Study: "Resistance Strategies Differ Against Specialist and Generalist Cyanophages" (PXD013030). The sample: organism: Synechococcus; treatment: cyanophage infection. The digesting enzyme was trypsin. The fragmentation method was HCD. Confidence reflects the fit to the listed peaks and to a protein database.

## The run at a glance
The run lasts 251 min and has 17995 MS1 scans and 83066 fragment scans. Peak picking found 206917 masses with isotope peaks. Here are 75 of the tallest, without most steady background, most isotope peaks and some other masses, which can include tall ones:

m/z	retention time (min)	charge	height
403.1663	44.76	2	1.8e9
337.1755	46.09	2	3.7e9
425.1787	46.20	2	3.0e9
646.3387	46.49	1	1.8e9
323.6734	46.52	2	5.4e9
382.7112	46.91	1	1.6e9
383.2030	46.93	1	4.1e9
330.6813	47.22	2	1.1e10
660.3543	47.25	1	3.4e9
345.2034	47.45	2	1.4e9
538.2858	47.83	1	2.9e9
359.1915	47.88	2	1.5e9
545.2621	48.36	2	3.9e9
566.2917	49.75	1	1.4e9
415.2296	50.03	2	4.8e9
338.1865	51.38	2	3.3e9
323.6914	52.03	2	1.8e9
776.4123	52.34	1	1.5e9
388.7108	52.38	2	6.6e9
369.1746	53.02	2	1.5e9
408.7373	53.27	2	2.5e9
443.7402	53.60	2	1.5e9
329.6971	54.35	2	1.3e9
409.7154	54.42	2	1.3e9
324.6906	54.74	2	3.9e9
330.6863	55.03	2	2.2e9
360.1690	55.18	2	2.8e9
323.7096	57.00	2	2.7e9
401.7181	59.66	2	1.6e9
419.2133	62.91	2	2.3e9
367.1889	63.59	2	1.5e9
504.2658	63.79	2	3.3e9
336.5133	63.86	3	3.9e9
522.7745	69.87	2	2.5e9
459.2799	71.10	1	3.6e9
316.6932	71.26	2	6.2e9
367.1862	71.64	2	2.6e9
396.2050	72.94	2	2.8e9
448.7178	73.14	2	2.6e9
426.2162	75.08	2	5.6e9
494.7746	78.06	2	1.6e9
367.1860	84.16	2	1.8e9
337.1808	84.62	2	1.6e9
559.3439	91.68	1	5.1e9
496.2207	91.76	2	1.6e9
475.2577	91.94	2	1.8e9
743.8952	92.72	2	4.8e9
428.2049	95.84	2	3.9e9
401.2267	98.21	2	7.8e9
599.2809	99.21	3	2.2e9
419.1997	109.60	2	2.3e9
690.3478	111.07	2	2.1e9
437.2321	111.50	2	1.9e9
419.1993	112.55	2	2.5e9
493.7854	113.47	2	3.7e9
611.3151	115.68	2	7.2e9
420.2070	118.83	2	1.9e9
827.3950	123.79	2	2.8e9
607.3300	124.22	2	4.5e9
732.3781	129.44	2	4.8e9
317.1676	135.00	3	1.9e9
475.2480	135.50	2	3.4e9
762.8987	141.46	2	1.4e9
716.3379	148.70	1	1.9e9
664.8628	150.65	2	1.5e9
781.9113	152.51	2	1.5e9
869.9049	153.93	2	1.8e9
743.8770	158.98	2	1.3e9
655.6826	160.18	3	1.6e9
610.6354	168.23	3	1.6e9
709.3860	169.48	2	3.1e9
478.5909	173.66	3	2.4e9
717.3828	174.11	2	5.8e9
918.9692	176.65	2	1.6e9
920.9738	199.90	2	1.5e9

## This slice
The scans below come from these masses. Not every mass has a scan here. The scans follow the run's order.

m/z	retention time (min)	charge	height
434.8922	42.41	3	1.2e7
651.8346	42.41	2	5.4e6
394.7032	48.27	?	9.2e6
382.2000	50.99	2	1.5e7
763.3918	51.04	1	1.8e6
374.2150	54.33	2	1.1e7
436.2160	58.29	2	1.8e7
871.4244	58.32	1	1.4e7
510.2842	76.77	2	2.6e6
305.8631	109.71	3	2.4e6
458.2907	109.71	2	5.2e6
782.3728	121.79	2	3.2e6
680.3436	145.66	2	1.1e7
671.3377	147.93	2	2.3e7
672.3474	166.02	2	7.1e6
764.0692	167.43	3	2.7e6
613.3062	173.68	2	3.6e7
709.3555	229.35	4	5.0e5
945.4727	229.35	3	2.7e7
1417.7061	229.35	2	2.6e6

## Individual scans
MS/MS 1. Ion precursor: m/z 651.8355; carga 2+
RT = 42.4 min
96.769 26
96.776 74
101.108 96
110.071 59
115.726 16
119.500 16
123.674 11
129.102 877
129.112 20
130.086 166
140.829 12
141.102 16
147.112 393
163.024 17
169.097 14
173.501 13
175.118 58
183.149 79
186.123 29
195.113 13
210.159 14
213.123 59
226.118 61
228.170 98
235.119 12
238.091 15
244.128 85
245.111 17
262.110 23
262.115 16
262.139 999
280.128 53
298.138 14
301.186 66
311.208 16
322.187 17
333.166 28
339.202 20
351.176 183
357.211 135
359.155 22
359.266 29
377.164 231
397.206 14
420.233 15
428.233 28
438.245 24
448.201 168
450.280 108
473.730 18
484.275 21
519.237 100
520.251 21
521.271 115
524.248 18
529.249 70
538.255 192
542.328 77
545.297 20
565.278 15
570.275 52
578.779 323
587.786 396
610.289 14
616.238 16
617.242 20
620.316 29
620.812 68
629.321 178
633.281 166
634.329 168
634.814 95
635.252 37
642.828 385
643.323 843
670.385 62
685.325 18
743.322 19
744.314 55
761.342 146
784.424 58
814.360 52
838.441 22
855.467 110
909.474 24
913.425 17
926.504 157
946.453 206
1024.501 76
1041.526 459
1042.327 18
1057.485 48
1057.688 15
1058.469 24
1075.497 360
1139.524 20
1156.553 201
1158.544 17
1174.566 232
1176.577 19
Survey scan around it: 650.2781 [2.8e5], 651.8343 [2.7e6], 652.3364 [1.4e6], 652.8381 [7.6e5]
Peak annotations:
101.108	a1
129.102	y1-H2O
130.086	y1-NH3
147.112	y1
210.159	b2-H2O
228.170	b2
244.128	y2-H2O
245.111	y2-NH3
262.139	y2
339.202	b3-H2O
357.211	b3
359.155	y3-H2O
377.164	y3
428.233	b7 2+
448.201	y4
473.730	y8 2+
519.237	y5
521.271	b9 2+
529.249	y9-H2O 2+
538.255	y9 2+
542.328	b4
578.779	b10 2+
587.786	y10 2+
633.281	y6
642.828	precursor-H2O 2+
643.323	precursor-NH3 2+
670.385	b5
743.322	y7-H2O
744.314	y7-NH3
761.342	y7
784.424	b6
838.441	b7-NH3
855.467	b7
909.474	b8-NH3
926.504	b8
946.453	y8
1024.501	b9-NH3
1041.526	b9
1057.485	y9-H2O
1058.469	y9-NH3
1075.497	y9
1139.524	b10-NH3
1156.553	b10
1174.566	y10
Assignment: KVEK[Carbamidomethyl]QNAADDK 0.90

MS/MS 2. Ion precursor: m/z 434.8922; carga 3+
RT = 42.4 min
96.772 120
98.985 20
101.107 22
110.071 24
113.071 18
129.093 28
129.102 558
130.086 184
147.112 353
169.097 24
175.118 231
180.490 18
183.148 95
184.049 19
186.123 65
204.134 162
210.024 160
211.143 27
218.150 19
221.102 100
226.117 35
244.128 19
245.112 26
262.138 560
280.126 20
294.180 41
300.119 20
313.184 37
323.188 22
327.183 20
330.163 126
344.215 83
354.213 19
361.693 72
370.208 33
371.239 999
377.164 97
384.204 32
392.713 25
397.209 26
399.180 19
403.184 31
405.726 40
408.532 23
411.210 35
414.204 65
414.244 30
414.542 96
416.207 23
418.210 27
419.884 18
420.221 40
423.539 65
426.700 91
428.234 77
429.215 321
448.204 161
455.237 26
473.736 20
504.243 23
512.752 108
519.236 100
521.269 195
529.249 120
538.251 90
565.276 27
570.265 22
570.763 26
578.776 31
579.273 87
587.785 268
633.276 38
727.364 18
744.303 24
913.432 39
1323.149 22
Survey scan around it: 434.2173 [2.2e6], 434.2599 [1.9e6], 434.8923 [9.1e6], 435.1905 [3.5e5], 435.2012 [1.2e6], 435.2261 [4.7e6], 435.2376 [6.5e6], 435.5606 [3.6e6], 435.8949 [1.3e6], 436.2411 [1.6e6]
The same neutral mass as scan 1, in a different charge state and at about the same time. Recurring here: that scan's y2, y3, y4, y5, y6, y8 2+, y9 2+ and y10 2+.
Peak annotations:
101.107	a1
129.102	y1-H2O
130.086	y1-NH3
147.112	y1
211.143	b2-NH3
244.128	y2-H2O
245.112	y2-NH3
262.138	y2
327.183	b5-NH3 2+
377.164	y3
384.204	b6-NH3 2+
392.713	b6 2+
428.234	b7 2+
429.215	precursor-NH3 3+
448.204	y4
455.237	b8-NH3 2+
473.736	y8 2+
512.752	b9-NH3 2+
519.236	y5
521.269	b9 2+
529.249	y9-H2O 2+
538.251	y9 2+
570.265	b10-NH3 2+
570.763	b10-NH3 2+ isotope
578.776	b10 2+
579.273	y10-NH3 2+
587.785	y10 2+
633.276	y6
744.303	y7-NH3
Assignment: KVEK[Carbamidomethyl]QNAADDK 0.60 / KVE[Carbamidomethyl]KQNAADDK 0.15

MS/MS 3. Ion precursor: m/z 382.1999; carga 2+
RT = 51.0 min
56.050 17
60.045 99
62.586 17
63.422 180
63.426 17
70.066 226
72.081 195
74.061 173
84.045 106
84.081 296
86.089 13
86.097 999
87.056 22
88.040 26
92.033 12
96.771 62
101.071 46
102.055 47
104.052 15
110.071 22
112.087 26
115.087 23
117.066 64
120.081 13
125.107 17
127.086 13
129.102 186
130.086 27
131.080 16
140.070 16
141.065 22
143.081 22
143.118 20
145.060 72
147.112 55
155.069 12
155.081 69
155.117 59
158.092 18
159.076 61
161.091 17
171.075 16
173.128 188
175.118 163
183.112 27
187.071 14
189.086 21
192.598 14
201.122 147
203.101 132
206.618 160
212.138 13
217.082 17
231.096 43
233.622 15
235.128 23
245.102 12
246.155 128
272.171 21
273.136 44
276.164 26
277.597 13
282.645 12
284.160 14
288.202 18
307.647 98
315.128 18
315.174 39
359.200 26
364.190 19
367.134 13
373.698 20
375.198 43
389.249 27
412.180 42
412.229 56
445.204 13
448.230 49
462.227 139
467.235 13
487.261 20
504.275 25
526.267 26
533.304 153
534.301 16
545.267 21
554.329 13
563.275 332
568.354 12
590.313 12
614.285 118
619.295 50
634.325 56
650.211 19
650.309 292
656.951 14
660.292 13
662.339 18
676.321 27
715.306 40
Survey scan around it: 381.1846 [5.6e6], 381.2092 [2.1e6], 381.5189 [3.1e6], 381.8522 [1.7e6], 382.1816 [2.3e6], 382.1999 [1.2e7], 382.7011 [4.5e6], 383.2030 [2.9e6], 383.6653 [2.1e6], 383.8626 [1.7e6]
Peak annotations:
60.045	imm. S
74.061	imm. T
84.045	imm. E-H2O
86.097	imm. L/I
102.055	imm. E
112.087	imm. R-NH3
158.092	y1-NH3
173.128	a2
175.118	y1
183.112	b2-H2O
201.122	b2
246.155	y2
273.136	y5-H2O 2+
284.160	b3-H2O
375.198	y3
445.204	y4-NH3
462.227	y4
545.267	y5-H2O
563.275	y5
650.309	y6
Assignment: LSTSEAR 0.95

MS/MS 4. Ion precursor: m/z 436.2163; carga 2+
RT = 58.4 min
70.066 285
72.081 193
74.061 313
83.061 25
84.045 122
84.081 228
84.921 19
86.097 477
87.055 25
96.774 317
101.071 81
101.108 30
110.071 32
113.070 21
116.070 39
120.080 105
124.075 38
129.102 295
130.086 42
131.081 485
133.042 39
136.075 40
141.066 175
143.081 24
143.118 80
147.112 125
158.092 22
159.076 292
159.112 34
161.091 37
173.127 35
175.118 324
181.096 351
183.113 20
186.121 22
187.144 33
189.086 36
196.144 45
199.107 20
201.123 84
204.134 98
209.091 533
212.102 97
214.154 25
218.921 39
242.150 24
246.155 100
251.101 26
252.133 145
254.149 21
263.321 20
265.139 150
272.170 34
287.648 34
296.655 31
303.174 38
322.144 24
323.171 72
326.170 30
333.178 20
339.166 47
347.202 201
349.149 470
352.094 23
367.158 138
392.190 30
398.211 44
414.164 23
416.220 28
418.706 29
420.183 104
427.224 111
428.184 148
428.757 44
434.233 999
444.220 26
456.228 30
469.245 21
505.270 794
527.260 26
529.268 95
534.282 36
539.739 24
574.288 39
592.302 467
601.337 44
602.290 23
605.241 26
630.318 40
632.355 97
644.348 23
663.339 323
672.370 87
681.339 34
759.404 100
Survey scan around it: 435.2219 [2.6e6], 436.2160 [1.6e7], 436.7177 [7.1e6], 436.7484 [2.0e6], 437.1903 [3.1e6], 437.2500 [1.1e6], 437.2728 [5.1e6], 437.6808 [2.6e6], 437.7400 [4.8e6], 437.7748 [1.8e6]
Peak annotations:
70.066	imm. P
74.061	imm. T
84.045	a1
101.071	imm. Q
131.081	internal AS-CO
141.066	internal AS-H2O
158.092	y1-NH3
159.076	internal AS
161.091	internal ST-CO
175.118	y1
181.096	a2
189.086	internal ST
209.091	b2
246.155	y2
252.133	a3
287.648	y6-H2O 2+
296.655	y6 2+
323.171	y7-H2O 2+
339.166	a4
347.202	y3
349.149	b4-H2O
367.158	b4
416.220	y4-H2O
420.183	b5-H2O
434.233	y4
505.270	y5
574.288	y6-H2O
592.302	y6
663.339	y7
Assignment: [Gln->pyro-Glu]-QPASASTAR 0.99

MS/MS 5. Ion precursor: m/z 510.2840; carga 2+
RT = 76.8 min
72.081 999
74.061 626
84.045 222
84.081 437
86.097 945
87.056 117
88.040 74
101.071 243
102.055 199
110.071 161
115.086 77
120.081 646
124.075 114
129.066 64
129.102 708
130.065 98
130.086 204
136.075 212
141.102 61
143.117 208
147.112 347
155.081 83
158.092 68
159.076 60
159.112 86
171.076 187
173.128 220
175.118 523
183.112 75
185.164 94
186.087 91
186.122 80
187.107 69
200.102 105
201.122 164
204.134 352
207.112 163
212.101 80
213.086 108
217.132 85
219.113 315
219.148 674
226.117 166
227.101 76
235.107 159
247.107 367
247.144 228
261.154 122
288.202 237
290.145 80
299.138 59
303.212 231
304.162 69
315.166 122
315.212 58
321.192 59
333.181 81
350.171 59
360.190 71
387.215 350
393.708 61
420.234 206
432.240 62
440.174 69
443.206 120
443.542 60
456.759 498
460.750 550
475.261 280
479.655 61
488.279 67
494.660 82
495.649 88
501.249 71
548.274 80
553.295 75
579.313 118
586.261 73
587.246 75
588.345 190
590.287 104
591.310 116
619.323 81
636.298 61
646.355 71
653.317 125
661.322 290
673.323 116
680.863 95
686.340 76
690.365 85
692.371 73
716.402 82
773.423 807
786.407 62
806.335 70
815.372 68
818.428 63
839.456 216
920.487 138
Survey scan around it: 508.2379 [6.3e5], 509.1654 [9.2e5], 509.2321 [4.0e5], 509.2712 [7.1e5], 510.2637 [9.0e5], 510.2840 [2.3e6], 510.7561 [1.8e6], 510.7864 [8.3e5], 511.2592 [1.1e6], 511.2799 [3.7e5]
Peak annotations:
72.081	imm. V
84.045	imm. Q-NH3
86.097	imm. L/I
88.040	imm. D
101.071	imm. Q
120.081	imm. F
158.092	y1-NH3
175.118	y1
219.148	a2
247.144	b2
290.145	y2
304.162	b3
387.215	y6 2+
460.750	y7 2+
475.261	y3
588.345	y4
716.402	y5
773.423	y6
920.487	y7
Assignment: VFGQIK[Carbamidomethyl]DR 0.75

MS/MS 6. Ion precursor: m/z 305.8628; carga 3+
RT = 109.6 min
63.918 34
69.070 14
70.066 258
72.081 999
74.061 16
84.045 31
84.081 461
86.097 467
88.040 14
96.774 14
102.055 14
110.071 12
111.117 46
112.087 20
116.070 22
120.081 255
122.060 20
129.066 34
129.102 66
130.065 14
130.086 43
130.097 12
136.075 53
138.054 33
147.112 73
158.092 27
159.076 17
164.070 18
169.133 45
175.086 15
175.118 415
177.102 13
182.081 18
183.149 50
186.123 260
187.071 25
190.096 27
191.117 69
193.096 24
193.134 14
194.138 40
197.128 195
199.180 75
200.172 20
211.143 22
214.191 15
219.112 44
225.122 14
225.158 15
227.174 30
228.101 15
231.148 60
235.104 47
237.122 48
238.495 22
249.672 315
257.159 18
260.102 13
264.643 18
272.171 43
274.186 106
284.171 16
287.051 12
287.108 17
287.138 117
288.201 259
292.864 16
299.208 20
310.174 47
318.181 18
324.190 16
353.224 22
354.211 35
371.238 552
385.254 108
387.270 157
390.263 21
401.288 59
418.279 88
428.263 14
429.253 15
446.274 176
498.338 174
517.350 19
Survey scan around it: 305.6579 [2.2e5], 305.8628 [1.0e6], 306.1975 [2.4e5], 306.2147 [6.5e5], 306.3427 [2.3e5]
Peak annotations:
70.066	imm. P
72.081	imm. V
84.081	imm. K-NH3
86.097	imm. L/I
112.087	imm. R-NH3
120.081	imm. F
158.092	y1-NH3
169.133	internal VP-CO
175.118	y1
186.123	y3 2+
197.128	internal VP
214.191	a2
225.158	b2-NH3
257.159	y2-NH3
274.186	y2
299.208	b3
318.181	internal LGF
354.211	y3-NH3
371.238	y3
418.279	a4
428.263	b4-H2O
446.274	b4
Assignment: KLGFVPVR 0.90

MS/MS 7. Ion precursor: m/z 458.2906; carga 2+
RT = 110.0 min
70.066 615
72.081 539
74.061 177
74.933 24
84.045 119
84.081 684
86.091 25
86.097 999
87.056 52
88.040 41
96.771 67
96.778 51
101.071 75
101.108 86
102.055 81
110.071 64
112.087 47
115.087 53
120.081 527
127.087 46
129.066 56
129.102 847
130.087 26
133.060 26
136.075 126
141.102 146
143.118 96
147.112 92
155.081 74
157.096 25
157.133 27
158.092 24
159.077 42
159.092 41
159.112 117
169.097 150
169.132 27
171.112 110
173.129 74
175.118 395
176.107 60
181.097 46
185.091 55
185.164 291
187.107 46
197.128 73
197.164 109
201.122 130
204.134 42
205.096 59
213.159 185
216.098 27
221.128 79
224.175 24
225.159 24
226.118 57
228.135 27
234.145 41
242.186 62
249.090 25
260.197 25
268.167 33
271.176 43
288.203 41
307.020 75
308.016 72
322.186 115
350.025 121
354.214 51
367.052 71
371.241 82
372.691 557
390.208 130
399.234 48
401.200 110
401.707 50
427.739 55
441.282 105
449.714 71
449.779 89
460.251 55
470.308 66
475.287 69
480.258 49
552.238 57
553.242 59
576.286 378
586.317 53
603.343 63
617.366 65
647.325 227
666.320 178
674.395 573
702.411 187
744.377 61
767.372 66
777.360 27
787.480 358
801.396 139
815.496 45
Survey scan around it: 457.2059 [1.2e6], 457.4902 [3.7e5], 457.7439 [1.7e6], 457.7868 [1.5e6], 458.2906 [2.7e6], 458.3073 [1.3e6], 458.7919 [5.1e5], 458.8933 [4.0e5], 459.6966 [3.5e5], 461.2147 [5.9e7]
Peak annotations:
70.066	imm. P
72.081	imm. V
84.081	imm. K-NH3
86.097	imm. L/I
101.108	a1
112.087	imm. R-NH3
120.081	imm. F
158.092	y1-NH3
175.118	y1
224.175	b2-H2O
225.159	b2-NH3
242.186	b2
354.214	y3-NH3
371.241	y3
449.779	precursor-NH3 2+
470.308	y4
617.366	y5
674.395	y6
787.480	y7
Assignment: KLGFVPVR 0.95

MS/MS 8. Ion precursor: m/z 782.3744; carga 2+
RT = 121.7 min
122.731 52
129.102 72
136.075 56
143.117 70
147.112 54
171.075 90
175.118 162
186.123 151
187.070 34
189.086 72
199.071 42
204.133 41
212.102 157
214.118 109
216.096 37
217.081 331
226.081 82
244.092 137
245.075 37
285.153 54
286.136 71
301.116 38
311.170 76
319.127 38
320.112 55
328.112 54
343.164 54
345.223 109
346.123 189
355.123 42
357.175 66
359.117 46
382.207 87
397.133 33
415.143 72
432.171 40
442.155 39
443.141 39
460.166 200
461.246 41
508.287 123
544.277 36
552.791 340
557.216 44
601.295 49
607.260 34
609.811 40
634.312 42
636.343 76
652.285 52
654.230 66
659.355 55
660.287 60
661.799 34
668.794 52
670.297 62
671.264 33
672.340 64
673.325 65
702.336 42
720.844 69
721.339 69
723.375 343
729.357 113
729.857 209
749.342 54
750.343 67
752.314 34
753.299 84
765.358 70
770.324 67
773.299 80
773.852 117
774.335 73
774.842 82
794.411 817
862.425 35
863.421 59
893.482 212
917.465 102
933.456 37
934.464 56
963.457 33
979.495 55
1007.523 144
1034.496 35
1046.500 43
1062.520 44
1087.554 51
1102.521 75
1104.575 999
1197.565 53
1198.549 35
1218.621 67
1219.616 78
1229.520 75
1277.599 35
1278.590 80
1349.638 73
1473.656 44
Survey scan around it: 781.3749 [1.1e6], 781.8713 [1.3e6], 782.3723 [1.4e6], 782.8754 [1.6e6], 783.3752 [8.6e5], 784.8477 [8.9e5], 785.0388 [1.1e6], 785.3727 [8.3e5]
Peak annotations:
136.075	imm. Y
175.118	y1
186.123	internal NV-CO
189.086	a2
199.071	b2-H2O
212.102	internal NP
214.118	internal NV
216.096	internal SQ
217.081	b2
226.081	internal EN-H2O
244.092	internal EN
245.075	internal DE
285.153	internal NVA
311.170	internal PNV
328.112	b3-H2O
345.223	y3
346.123	b3
359.117	internal DEN
382.207	internal PNVA
432.171	a4
442.155	b4-H2O
443.141	b4-NH3
460.166	b4
508.287	y4
544.277	y10-NH3 2+
552.791	y10 2+
557.216	b5
601.295	y11-NH3 2+
609.811	y11 2+
636.343	y5
654.230	b6-NH3
671.264	b6
723.375	y6
752.314	b7-H2O
753.299	b7-NH3
770.324	b7
773.852	precursor-NH3 2+
794.411	y7
893.482	y8
1007.523	y9
1087.554	y10-NH3
1104.575	y10
1218.621	y11
1219.616	y11 isotope
Assignment: TDENPNVASQYGIR 0.99

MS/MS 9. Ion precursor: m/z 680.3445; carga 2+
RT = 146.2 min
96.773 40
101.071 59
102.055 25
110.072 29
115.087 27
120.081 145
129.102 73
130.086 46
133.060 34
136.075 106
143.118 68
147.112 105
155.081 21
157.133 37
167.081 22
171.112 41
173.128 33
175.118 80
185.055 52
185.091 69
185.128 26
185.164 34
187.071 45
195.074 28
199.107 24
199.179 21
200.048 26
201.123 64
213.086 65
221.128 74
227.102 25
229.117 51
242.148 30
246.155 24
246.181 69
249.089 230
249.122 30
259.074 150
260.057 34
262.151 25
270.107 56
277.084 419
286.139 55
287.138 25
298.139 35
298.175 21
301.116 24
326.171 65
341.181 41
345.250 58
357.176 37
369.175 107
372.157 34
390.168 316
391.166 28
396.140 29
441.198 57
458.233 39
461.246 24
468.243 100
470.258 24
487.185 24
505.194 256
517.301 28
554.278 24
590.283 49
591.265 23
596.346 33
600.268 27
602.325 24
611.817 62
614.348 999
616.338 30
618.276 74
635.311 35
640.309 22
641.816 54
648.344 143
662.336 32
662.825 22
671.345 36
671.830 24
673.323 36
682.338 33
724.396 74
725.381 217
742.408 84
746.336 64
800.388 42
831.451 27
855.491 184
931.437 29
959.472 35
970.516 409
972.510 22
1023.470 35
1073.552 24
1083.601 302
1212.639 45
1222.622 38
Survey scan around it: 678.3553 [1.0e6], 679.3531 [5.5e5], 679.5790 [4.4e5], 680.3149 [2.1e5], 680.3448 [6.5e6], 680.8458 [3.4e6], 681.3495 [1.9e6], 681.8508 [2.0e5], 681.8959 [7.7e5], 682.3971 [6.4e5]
Peak annotations:
101.071	imm. Q
102.055	imm. E
129.102	y1-H2O
130.086	y1-NH3
147.112	y1
155.081	internal PG
201.123	internal LD-CO
213.086	b2-CH4SO
229.117	internal LD
242.148	internal LQ
246.181	y2
249.089	a2
259.074	b2-H2O
270.107	internal PGD
277.084	b2
326.171	b3-CH4SO
345.250	y3
357.176	internal DLQ
369.175	internal PGDV
372.157	b3-H2O
390.168	b3
441.198	b4-CH4SO
468.243	internal PGDVV
470.258	internal LDLQ
487.185	b4-H2O
505.194	b4
517.301	y5
554.278	b5-CH4SO
590.283	a5
600.268	b5-H2O
614.348	y6
618.276	b5
648.344	precursor-CH4SO 2+
671.830	precursor-NH3 2+
682.338	b6-CH4SO
724.396	y7-H2O
725.381	y7-NH3
742.408	y7
746.336	b6
855.491	y8
970.516	y9
1083.601	y10
1212.639	y11
Assignment: M[Oxidation]ELDLQPGDVVK 0.99

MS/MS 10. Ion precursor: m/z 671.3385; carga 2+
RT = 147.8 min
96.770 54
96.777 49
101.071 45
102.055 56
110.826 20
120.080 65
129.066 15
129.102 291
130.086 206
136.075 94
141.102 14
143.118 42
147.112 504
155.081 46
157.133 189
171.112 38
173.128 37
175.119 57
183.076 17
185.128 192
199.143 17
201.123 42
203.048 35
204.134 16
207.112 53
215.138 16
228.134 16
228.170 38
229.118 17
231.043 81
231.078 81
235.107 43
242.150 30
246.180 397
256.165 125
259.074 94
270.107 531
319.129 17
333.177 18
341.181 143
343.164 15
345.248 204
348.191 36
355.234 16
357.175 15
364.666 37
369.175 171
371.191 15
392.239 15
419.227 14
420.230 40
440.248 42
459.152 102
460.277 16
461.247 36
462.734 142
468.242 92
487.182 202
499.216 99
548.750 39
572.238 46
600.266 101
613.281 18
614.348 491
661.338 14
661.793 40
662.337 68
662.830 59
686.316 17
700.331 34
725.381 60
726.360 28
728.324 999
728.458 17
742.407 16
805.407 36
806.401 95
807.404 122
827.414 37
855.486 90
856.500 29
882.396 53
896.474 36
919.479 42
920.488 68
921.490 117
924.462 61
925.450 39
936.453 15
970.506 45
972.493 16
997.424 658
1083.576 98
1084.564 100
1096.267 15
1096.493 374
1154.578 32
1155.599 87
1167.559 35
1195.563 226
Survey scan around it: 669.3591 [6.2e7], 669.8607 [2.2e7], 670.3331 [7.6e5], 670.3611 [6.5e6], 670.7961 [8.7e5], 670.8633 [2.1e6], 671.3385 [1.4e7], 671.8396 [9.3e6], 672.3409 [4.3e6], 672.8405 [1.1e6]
Compared with scan 9, this peptide measures about 18.01 Da lighter. Shared peaks include that scan's y1, y2, y3, y6, y7 and y8. Moved by the same mass: that scan's b2 to 259.074, b4 to 487.182, b5 to 600.266, b6 to 728.324.
Peak annotations:
101.071	imm. Q
129.102	y1-H2O
130.086	y1-NH3
147.112	y1
155.081	internal PG
199.143	internal VV
201.123	internal LD-CO
228.170	y2-H2O
229.118	internal LD
231.078	a2
242.150	internal LQ
246.180	y2
259.074	b2
270.107	internal PGD
345.248	y3
357.175	internal DLQ
369.175	internal PGDV
371.191	internal GDVV
460.277	y4
468.242	internal PGDVV
487.182	b4
600.266	b5
614.348	y6
662.337	precursor-H2O 2+
662.830	precursor-NH3 2+
700.331	a6
725.381	y7-NH3
728.324	b6
742.407	y7
855.486	y8
882.396	b8
997.424	b9
1096.493	b10
1167.559	a11
1195.563	b11
Assignment: M[Oxidation]E[Dehydrated]LDLQPGDVVK 0.85

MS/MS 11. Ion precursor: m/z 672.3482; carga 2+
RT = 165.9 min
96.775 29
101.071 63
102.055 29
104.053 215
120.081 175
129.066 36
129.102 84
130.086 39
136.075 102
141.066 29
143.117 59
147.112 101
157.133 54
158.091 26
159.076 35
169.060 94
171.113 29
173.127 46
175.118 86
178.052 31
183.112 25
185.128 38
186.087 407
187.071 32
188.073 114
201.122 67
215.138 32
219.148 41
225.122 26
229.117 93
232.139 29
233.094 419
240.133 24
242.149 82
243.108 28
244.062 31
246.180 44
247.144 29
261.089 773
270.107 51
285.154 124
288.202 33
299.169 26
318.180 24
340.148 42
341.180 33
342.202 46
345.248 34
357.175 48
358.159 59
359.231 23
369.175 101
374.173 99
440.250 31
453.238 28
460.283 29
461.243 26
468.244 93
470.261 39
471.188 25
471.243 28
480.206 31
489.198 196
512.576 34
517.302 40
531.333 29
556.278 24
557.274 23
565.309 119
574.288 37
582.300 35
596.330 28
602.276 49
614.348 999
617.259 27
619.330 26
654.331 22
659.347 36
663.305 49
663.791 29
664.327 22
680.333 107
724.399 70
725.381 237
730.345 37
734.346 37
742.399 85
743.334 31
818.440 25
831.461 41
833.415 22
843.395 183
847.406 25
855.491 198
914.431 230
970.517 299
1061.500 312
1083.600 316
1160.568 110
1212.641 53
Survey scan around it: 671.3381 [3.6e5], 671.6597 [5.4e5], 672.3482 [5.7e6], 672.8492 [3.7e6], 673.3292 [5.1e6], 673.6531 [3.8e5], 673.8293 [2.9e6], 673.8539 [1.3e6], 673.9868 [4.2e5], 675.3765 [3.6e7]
Relative to scan 9, this peptide measures about 15.99 Da lighter. The peaks in common include that scan's y2, y3, y6, y7, y8, y9, y10 and y11. Moved by the same mass: that scan's b2 to 261.089, b3 to 374.173, b4 to 489.198, b6 to 730.345.
Peak annotations:
101.071	imm. Q
102.055	imm. E
104.053	imm. M
129.102	y1-H2O
130.086	y1-NH3
147.112	y1
201.122	internal LD-CO
229.117	internal LD
233.094	a2
242.149	internal LQ
246.180	y2
261.089	b2
270.107	internal PGD
340.148	internal ELD-H2O
342.202	internal LDL
345.248	y3
357.175	internal DLQ
358.159	internal ELD
369.175	internal PGDV
374.173	b3
468.244	internal PGDVV
470.261	internal LDLQ
471.188	b4-H2O
471.243	internal ELDL
489.198	b4
614.348	y6
724.399	y7-H2O
725.381	y7-NH3
730.345	b6
742.399	y7
855.491	y8
970.517	y9
1083.600	y10
1212.641	y11
Assignment: MELDLQPGDVVK 0.99

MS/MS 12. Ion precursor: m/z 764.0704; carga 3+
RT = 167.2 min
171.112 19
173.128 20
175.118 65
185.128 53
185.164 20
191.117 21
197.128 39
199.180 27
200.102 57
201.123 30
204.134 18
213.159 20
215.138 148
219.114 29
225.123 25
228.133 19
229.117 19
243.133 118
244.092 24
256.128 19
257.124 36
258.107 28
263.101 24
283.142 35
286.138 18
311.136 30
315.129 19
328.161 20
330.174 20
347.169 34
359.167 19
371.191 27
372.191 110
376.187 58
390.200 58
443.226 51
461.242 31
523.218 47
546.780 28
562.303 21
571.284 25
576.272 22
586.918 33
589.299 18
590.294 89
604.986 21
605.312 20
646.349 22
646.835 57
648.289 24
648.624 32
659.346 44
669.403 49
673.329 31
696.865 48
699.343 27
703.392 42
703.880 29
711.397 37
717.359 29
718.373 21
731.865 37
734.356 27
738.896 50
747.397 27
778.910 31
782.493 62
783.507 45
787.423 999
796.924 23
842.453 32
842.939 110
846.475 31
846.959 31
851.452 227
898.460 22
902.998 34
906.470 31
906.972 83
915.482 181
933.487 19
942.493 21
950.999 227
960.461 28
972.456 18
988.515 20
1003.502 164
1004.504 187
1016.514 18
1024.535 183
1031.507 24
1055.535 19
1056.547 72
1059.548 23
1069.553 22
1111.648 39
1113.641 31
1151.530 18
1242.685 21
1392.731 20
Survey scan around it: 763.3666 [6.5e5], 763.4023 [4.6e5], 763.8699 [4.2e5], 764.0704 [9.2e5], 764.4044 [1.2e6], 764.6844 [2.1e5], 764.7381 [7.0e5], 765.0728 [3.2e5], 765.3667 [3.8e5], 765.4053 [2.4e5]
Peak annotations:
173.128	internal IS-CO
175.118	y1
185.128	internal AL
191.117	internal FA-CO
200.102	internal AQ
201.123	internal IS
215.138	a2
219.114	internal FA
225.123	b2-H2O
243.133	b2
257.124	internal QQ
328.161	internal AQQ
347.169	internal FAQ
372.191	b3-H2O
390.200	b3
443.226	b4-H2O
461.242	b4
546.780	y10 2+
571.284	b5-H2O
589.299	b5
590.294	y11 2+
646.835	y12 2+
699.343	b6-H2O
717.359	b6
738.896	y14 2+
778.910	y15-NH3 2+
787.423	y15 2+
842.453	y16-H2O 2+
842.939	y16-NH3 2+
851.452	y16 2+
906.470	y17-H2O 2+
906.972	y17-NH3 2+
915.482	y17 2+
942.493	y18-NH3 2+
950.999	y18 2+
1024.535	y19 2+
Assignment: ELFAQQPALISPGGNAYTSR[Methyl]R 0.75

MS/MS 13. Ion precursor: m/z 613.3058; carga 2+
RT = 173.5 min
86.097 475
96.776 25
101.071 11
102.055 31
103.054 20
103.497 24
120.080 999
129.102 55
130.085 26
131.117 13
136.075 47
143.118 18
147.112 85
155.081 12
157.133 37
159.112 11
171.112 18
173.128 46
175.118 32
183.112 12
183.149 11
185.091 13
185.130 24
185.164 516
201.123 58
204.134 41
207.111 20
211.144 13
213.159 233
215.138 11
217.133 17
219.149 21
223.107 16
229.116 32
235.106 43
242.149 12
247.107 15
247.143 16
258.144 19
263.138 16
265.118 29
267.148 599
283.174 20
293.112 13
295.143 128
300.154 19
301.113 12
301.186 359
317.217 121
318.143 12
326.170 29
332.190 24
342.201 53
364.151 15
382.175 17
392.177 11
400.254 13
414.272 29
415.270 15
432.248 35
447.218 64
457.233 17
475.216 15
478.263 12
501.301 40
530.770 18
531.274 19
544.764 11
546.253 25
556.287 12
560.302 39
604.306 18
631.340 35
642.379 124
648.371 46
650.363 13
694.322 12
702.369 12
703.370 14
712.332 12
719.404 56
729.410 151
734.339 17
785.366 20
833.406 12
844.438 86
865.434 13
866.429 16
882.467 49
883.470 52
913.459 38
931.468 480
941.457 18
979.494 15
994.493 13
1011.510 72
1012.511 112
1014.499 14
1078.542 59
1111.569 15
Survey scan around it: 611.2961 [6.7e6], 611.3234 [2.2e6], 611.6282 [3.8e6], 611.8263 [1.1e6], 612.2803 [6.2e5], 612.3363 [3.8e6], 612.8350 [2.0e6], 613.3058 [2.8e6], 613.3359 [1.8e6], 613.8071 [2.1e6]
Peak annotations:
86.097	imm. L/I
120.080	imm. F
129.102	y1-H2O
130.085	y1-NH3
143.118	internal GL-CO
147.112	y1
171.112	internal GL
183.149	internal PL-CO
185.091	internal SP
201.123	internal LD-CO
207.111	internal FS-CO
211.144	internal PL
229.116	internal LD
235.106	internal FS
267.148	a2
295.143	b2
317.217	y3
326.170	internal PLD
382.175	b3
432.248	y4
457.233	y9-H2O 2+
530.770	y10-H2O 2+
531.274	y10-H2O 2+ isotope
604.306	precursor-H2O 2+
642.379	y6
729.410	y7
844.438	y8
913.459	y9-H2O
931.468	y9
1078.542	y10
Assignment: FFSDSPLDGLK 0.99

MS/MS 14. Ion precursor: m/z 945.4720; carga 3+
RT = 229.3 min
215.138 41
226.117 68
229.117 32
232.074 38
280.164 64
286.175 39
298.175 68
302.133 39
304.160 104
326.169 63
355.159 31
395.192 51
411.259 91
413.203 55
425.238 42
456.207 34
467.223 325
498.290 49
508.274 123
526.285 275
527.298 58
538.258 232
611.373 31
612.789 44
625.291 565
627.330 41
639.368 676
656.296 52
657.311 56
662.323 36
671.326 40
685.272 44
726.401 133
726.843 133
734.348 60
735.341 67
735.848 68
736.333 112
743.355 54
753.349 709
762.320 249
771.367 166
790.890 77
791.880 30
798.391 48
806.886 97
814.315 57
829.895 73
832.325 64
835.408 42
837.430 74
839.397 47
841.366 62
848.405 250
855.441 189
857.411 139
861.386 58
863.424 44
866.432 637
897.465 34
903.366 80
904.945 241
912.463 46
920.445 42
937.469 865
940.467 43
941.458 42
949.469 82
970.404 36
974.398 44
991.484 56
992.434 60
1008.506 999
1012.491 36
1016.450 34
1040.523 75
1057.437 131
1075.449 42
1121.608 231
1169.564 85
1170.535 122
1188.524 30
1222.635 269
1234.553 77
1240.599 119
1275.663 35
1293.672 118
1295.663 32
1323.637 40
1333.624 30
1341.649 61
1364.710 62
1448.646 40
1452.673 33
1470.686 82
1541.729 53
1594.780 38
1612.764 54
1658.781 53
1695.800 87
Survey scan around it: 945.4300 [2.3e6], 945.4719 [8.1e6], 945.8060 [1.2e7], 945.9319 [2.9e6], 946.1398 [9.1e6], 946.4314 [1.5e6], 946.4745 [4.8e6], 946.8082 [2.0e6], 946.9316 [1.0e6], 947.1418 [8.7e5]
Peak annotations:
215.138	internal TL
229.117	b2
286.175	internal ATL
298.175	a3
302.133	internal EAT
304.160	y2
326.169	b3
395.192	b4-H2O
411.259	internal PSLL
413.203	b4
467.223	y3
498.290	a5
508.274	b5-H2O
526.285	b5
538.258	y4
611.373	a6
625.291	y5
627.330	internal PSLLSE
639.368	b6
726.401	b7
735.341	y6-H2O
753.349	y6
837.430	b8-H2O
855.441	b8
866.432	y7
912.463	b9
920.445	y8-NH3
937.469	y8
991.484	y9-NH3
1008.506	y9
1040.523	b10
1169.564	b11
1222.635	y11
1240.599	b12
1275.663	y12-H2O
1293.672	y12
1323.637	b13-H2O
1341.649	b13
1364.710	y13
1452.673	b14-H2O
1470.686	b14
1541.729	b15
1612.764	b16
1695.800	b17-H2O
Assignment: LDPSLLSEGQEATEAATLAALQSAYER 0.99
Further peaks fit a co-eluting peptide: AC[Carbamidomethyl]PLDVLEMVPWDGC[Carbamidomethyl]K (2+, m/z 945.43): b2 232.074, y6 762.320, y7 861.386, y8 992.434, y10 1234.553, y11 1333.624, y12 1448.646, y14 1658.781

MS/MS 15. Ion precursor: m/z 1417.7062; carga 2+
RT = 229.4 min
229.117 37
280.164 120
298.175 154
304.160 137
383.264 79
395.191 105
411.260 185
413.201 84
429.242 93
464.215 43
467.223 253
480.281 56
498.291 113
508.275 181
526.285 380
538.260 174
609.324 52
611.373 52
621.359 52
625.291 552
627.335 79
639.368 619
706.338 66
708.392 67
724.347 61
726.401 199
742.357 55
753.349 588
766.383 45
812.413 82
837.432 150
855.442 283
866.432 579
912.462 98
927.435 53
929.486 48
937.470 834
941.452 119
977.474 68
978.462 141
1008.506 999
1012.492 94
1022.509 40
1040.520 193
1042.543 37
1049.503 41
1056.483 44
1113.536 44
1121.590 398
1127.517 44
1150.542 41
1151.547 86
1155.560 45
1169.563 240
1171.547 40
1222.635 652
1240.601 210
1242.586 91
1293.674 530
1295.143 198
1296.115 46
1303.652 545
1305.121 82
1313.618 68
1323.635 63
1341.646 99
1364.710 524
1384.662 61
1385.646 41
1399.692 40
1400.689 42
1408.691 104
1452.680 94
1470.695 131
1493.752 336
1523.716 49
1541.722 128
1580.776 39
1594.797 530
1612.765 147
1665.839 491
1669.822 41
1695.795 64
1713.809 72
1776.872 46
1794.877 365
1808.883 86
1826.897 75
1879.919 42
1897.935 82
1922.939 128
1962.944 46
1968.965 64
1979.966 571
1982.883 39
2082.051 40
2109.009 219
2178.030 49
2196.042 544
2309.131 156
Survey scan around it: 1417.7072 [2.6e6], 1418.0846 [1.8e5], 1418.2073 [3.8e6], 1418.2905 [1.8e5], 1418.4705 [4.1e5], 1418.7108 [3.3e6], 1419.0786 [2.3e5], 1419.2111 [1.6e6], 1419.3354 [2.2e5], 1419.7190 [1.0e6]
The same neutral mass as scan 14, at another charge and at about the same time. The peaks in common include scan 14's y5, y6, y7, y8, y9, y11, y12 and y13.
Peak annotations:
229.117	b2
298.175	a3
304.160	y2
395.191	b4-H2O
411.260	internal PSLL
413.201	b4
467.223	y3
498.291	a5
508.275	b5-H2O
526.285	b5
538.260	y4
611.373	a6
621.359	b6-H2O
625.291	y5
627.335	internal PSLLSE
639.368	b6
708.392	b7-H2O
726.401	b7
753.349	y6
837.432	b8-H2O
855.442	b8
866.432	y7
912.462	b9
937.470	y8
1008.506	y9
1022.509	b10-H2O
1040.520	b10
1121.590	y10
1151.547	b11-H2O
1169.563	b11
1222.635	y11
1240.601	b12
1293.674	y12
1295.143	y25-NH3 2+
1303.652	y25 2+
1323.635	b13-H2O
1341.646	b13
1364.710	y13
1408.691	precursor-H2O 2+
1452.680	b14-H2O
1470.695	b14
1493.752	y14
1523.716	b15-H2O
1541.722	b15
1594.797	y15
1612.765	b16
1665.839	y16
1695.795	b17-H2O
1713.809	b17
1776.872	y17-H2O
1794.877	y17
1808.883	b18-H2O
1826.897	b18
1879.919	b19-H2O
1897.935	b19
1922.939	y18
1962.944	y19-NH3
1968.965	b20
1979.966	y19
2082.051	b21
2109.009	y20
2178.030	y21-H2O
2196.042	y21
2309.131	y22
Assignment: LDPSLLSEGQEATEAATLAALQSAYER 0.99

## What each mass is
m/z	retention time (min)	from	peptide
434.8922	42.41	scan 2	KVEK[Carbamidomethyl]QNAADDK (uncertain)
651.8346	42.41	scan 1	KVEK[Carbamidomethyl]QNAADDK
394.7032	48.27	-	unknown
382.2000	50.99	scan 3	LSTSEAR
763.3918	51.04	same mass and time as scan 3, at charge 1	LSTSEAR
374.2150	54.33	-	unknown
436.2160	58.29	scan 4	[Gln->pyro-Glu]-QPASASTAR
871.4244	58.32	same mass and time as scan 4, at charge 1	[Gln->pyro-Glu]-QPASASTAR
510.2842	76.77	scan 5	VFGQIK[Carbamidomethyl]DR (uncertain)
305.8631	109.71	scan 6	KLGFVPVR
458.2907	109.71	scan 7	KLGFVPVR
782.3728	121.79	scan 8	TDENPNVASQYGIR
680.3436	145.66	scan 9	M[Oxidation]ELDLQPGDVVK
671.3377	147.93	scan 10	M[Oxidation]E[Dehydrated]LDLQPGDVVK
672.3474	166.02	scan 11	MELDLQPGDVVK
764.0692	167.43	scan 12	ELFAQQPALISPGGNAYTSR[Methyl]R (uncertain)
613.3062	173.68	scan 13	FFSDSPLDGLK
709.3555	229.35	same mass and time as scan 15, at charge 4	LDPSLLSEGQEATEAATLAALQSAYER
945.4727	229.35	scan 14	LDPSLLSEGQEATEAATLAALQSAYER
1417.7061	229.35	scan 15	LDPSLLSEGQEATEAATLAALQSAYER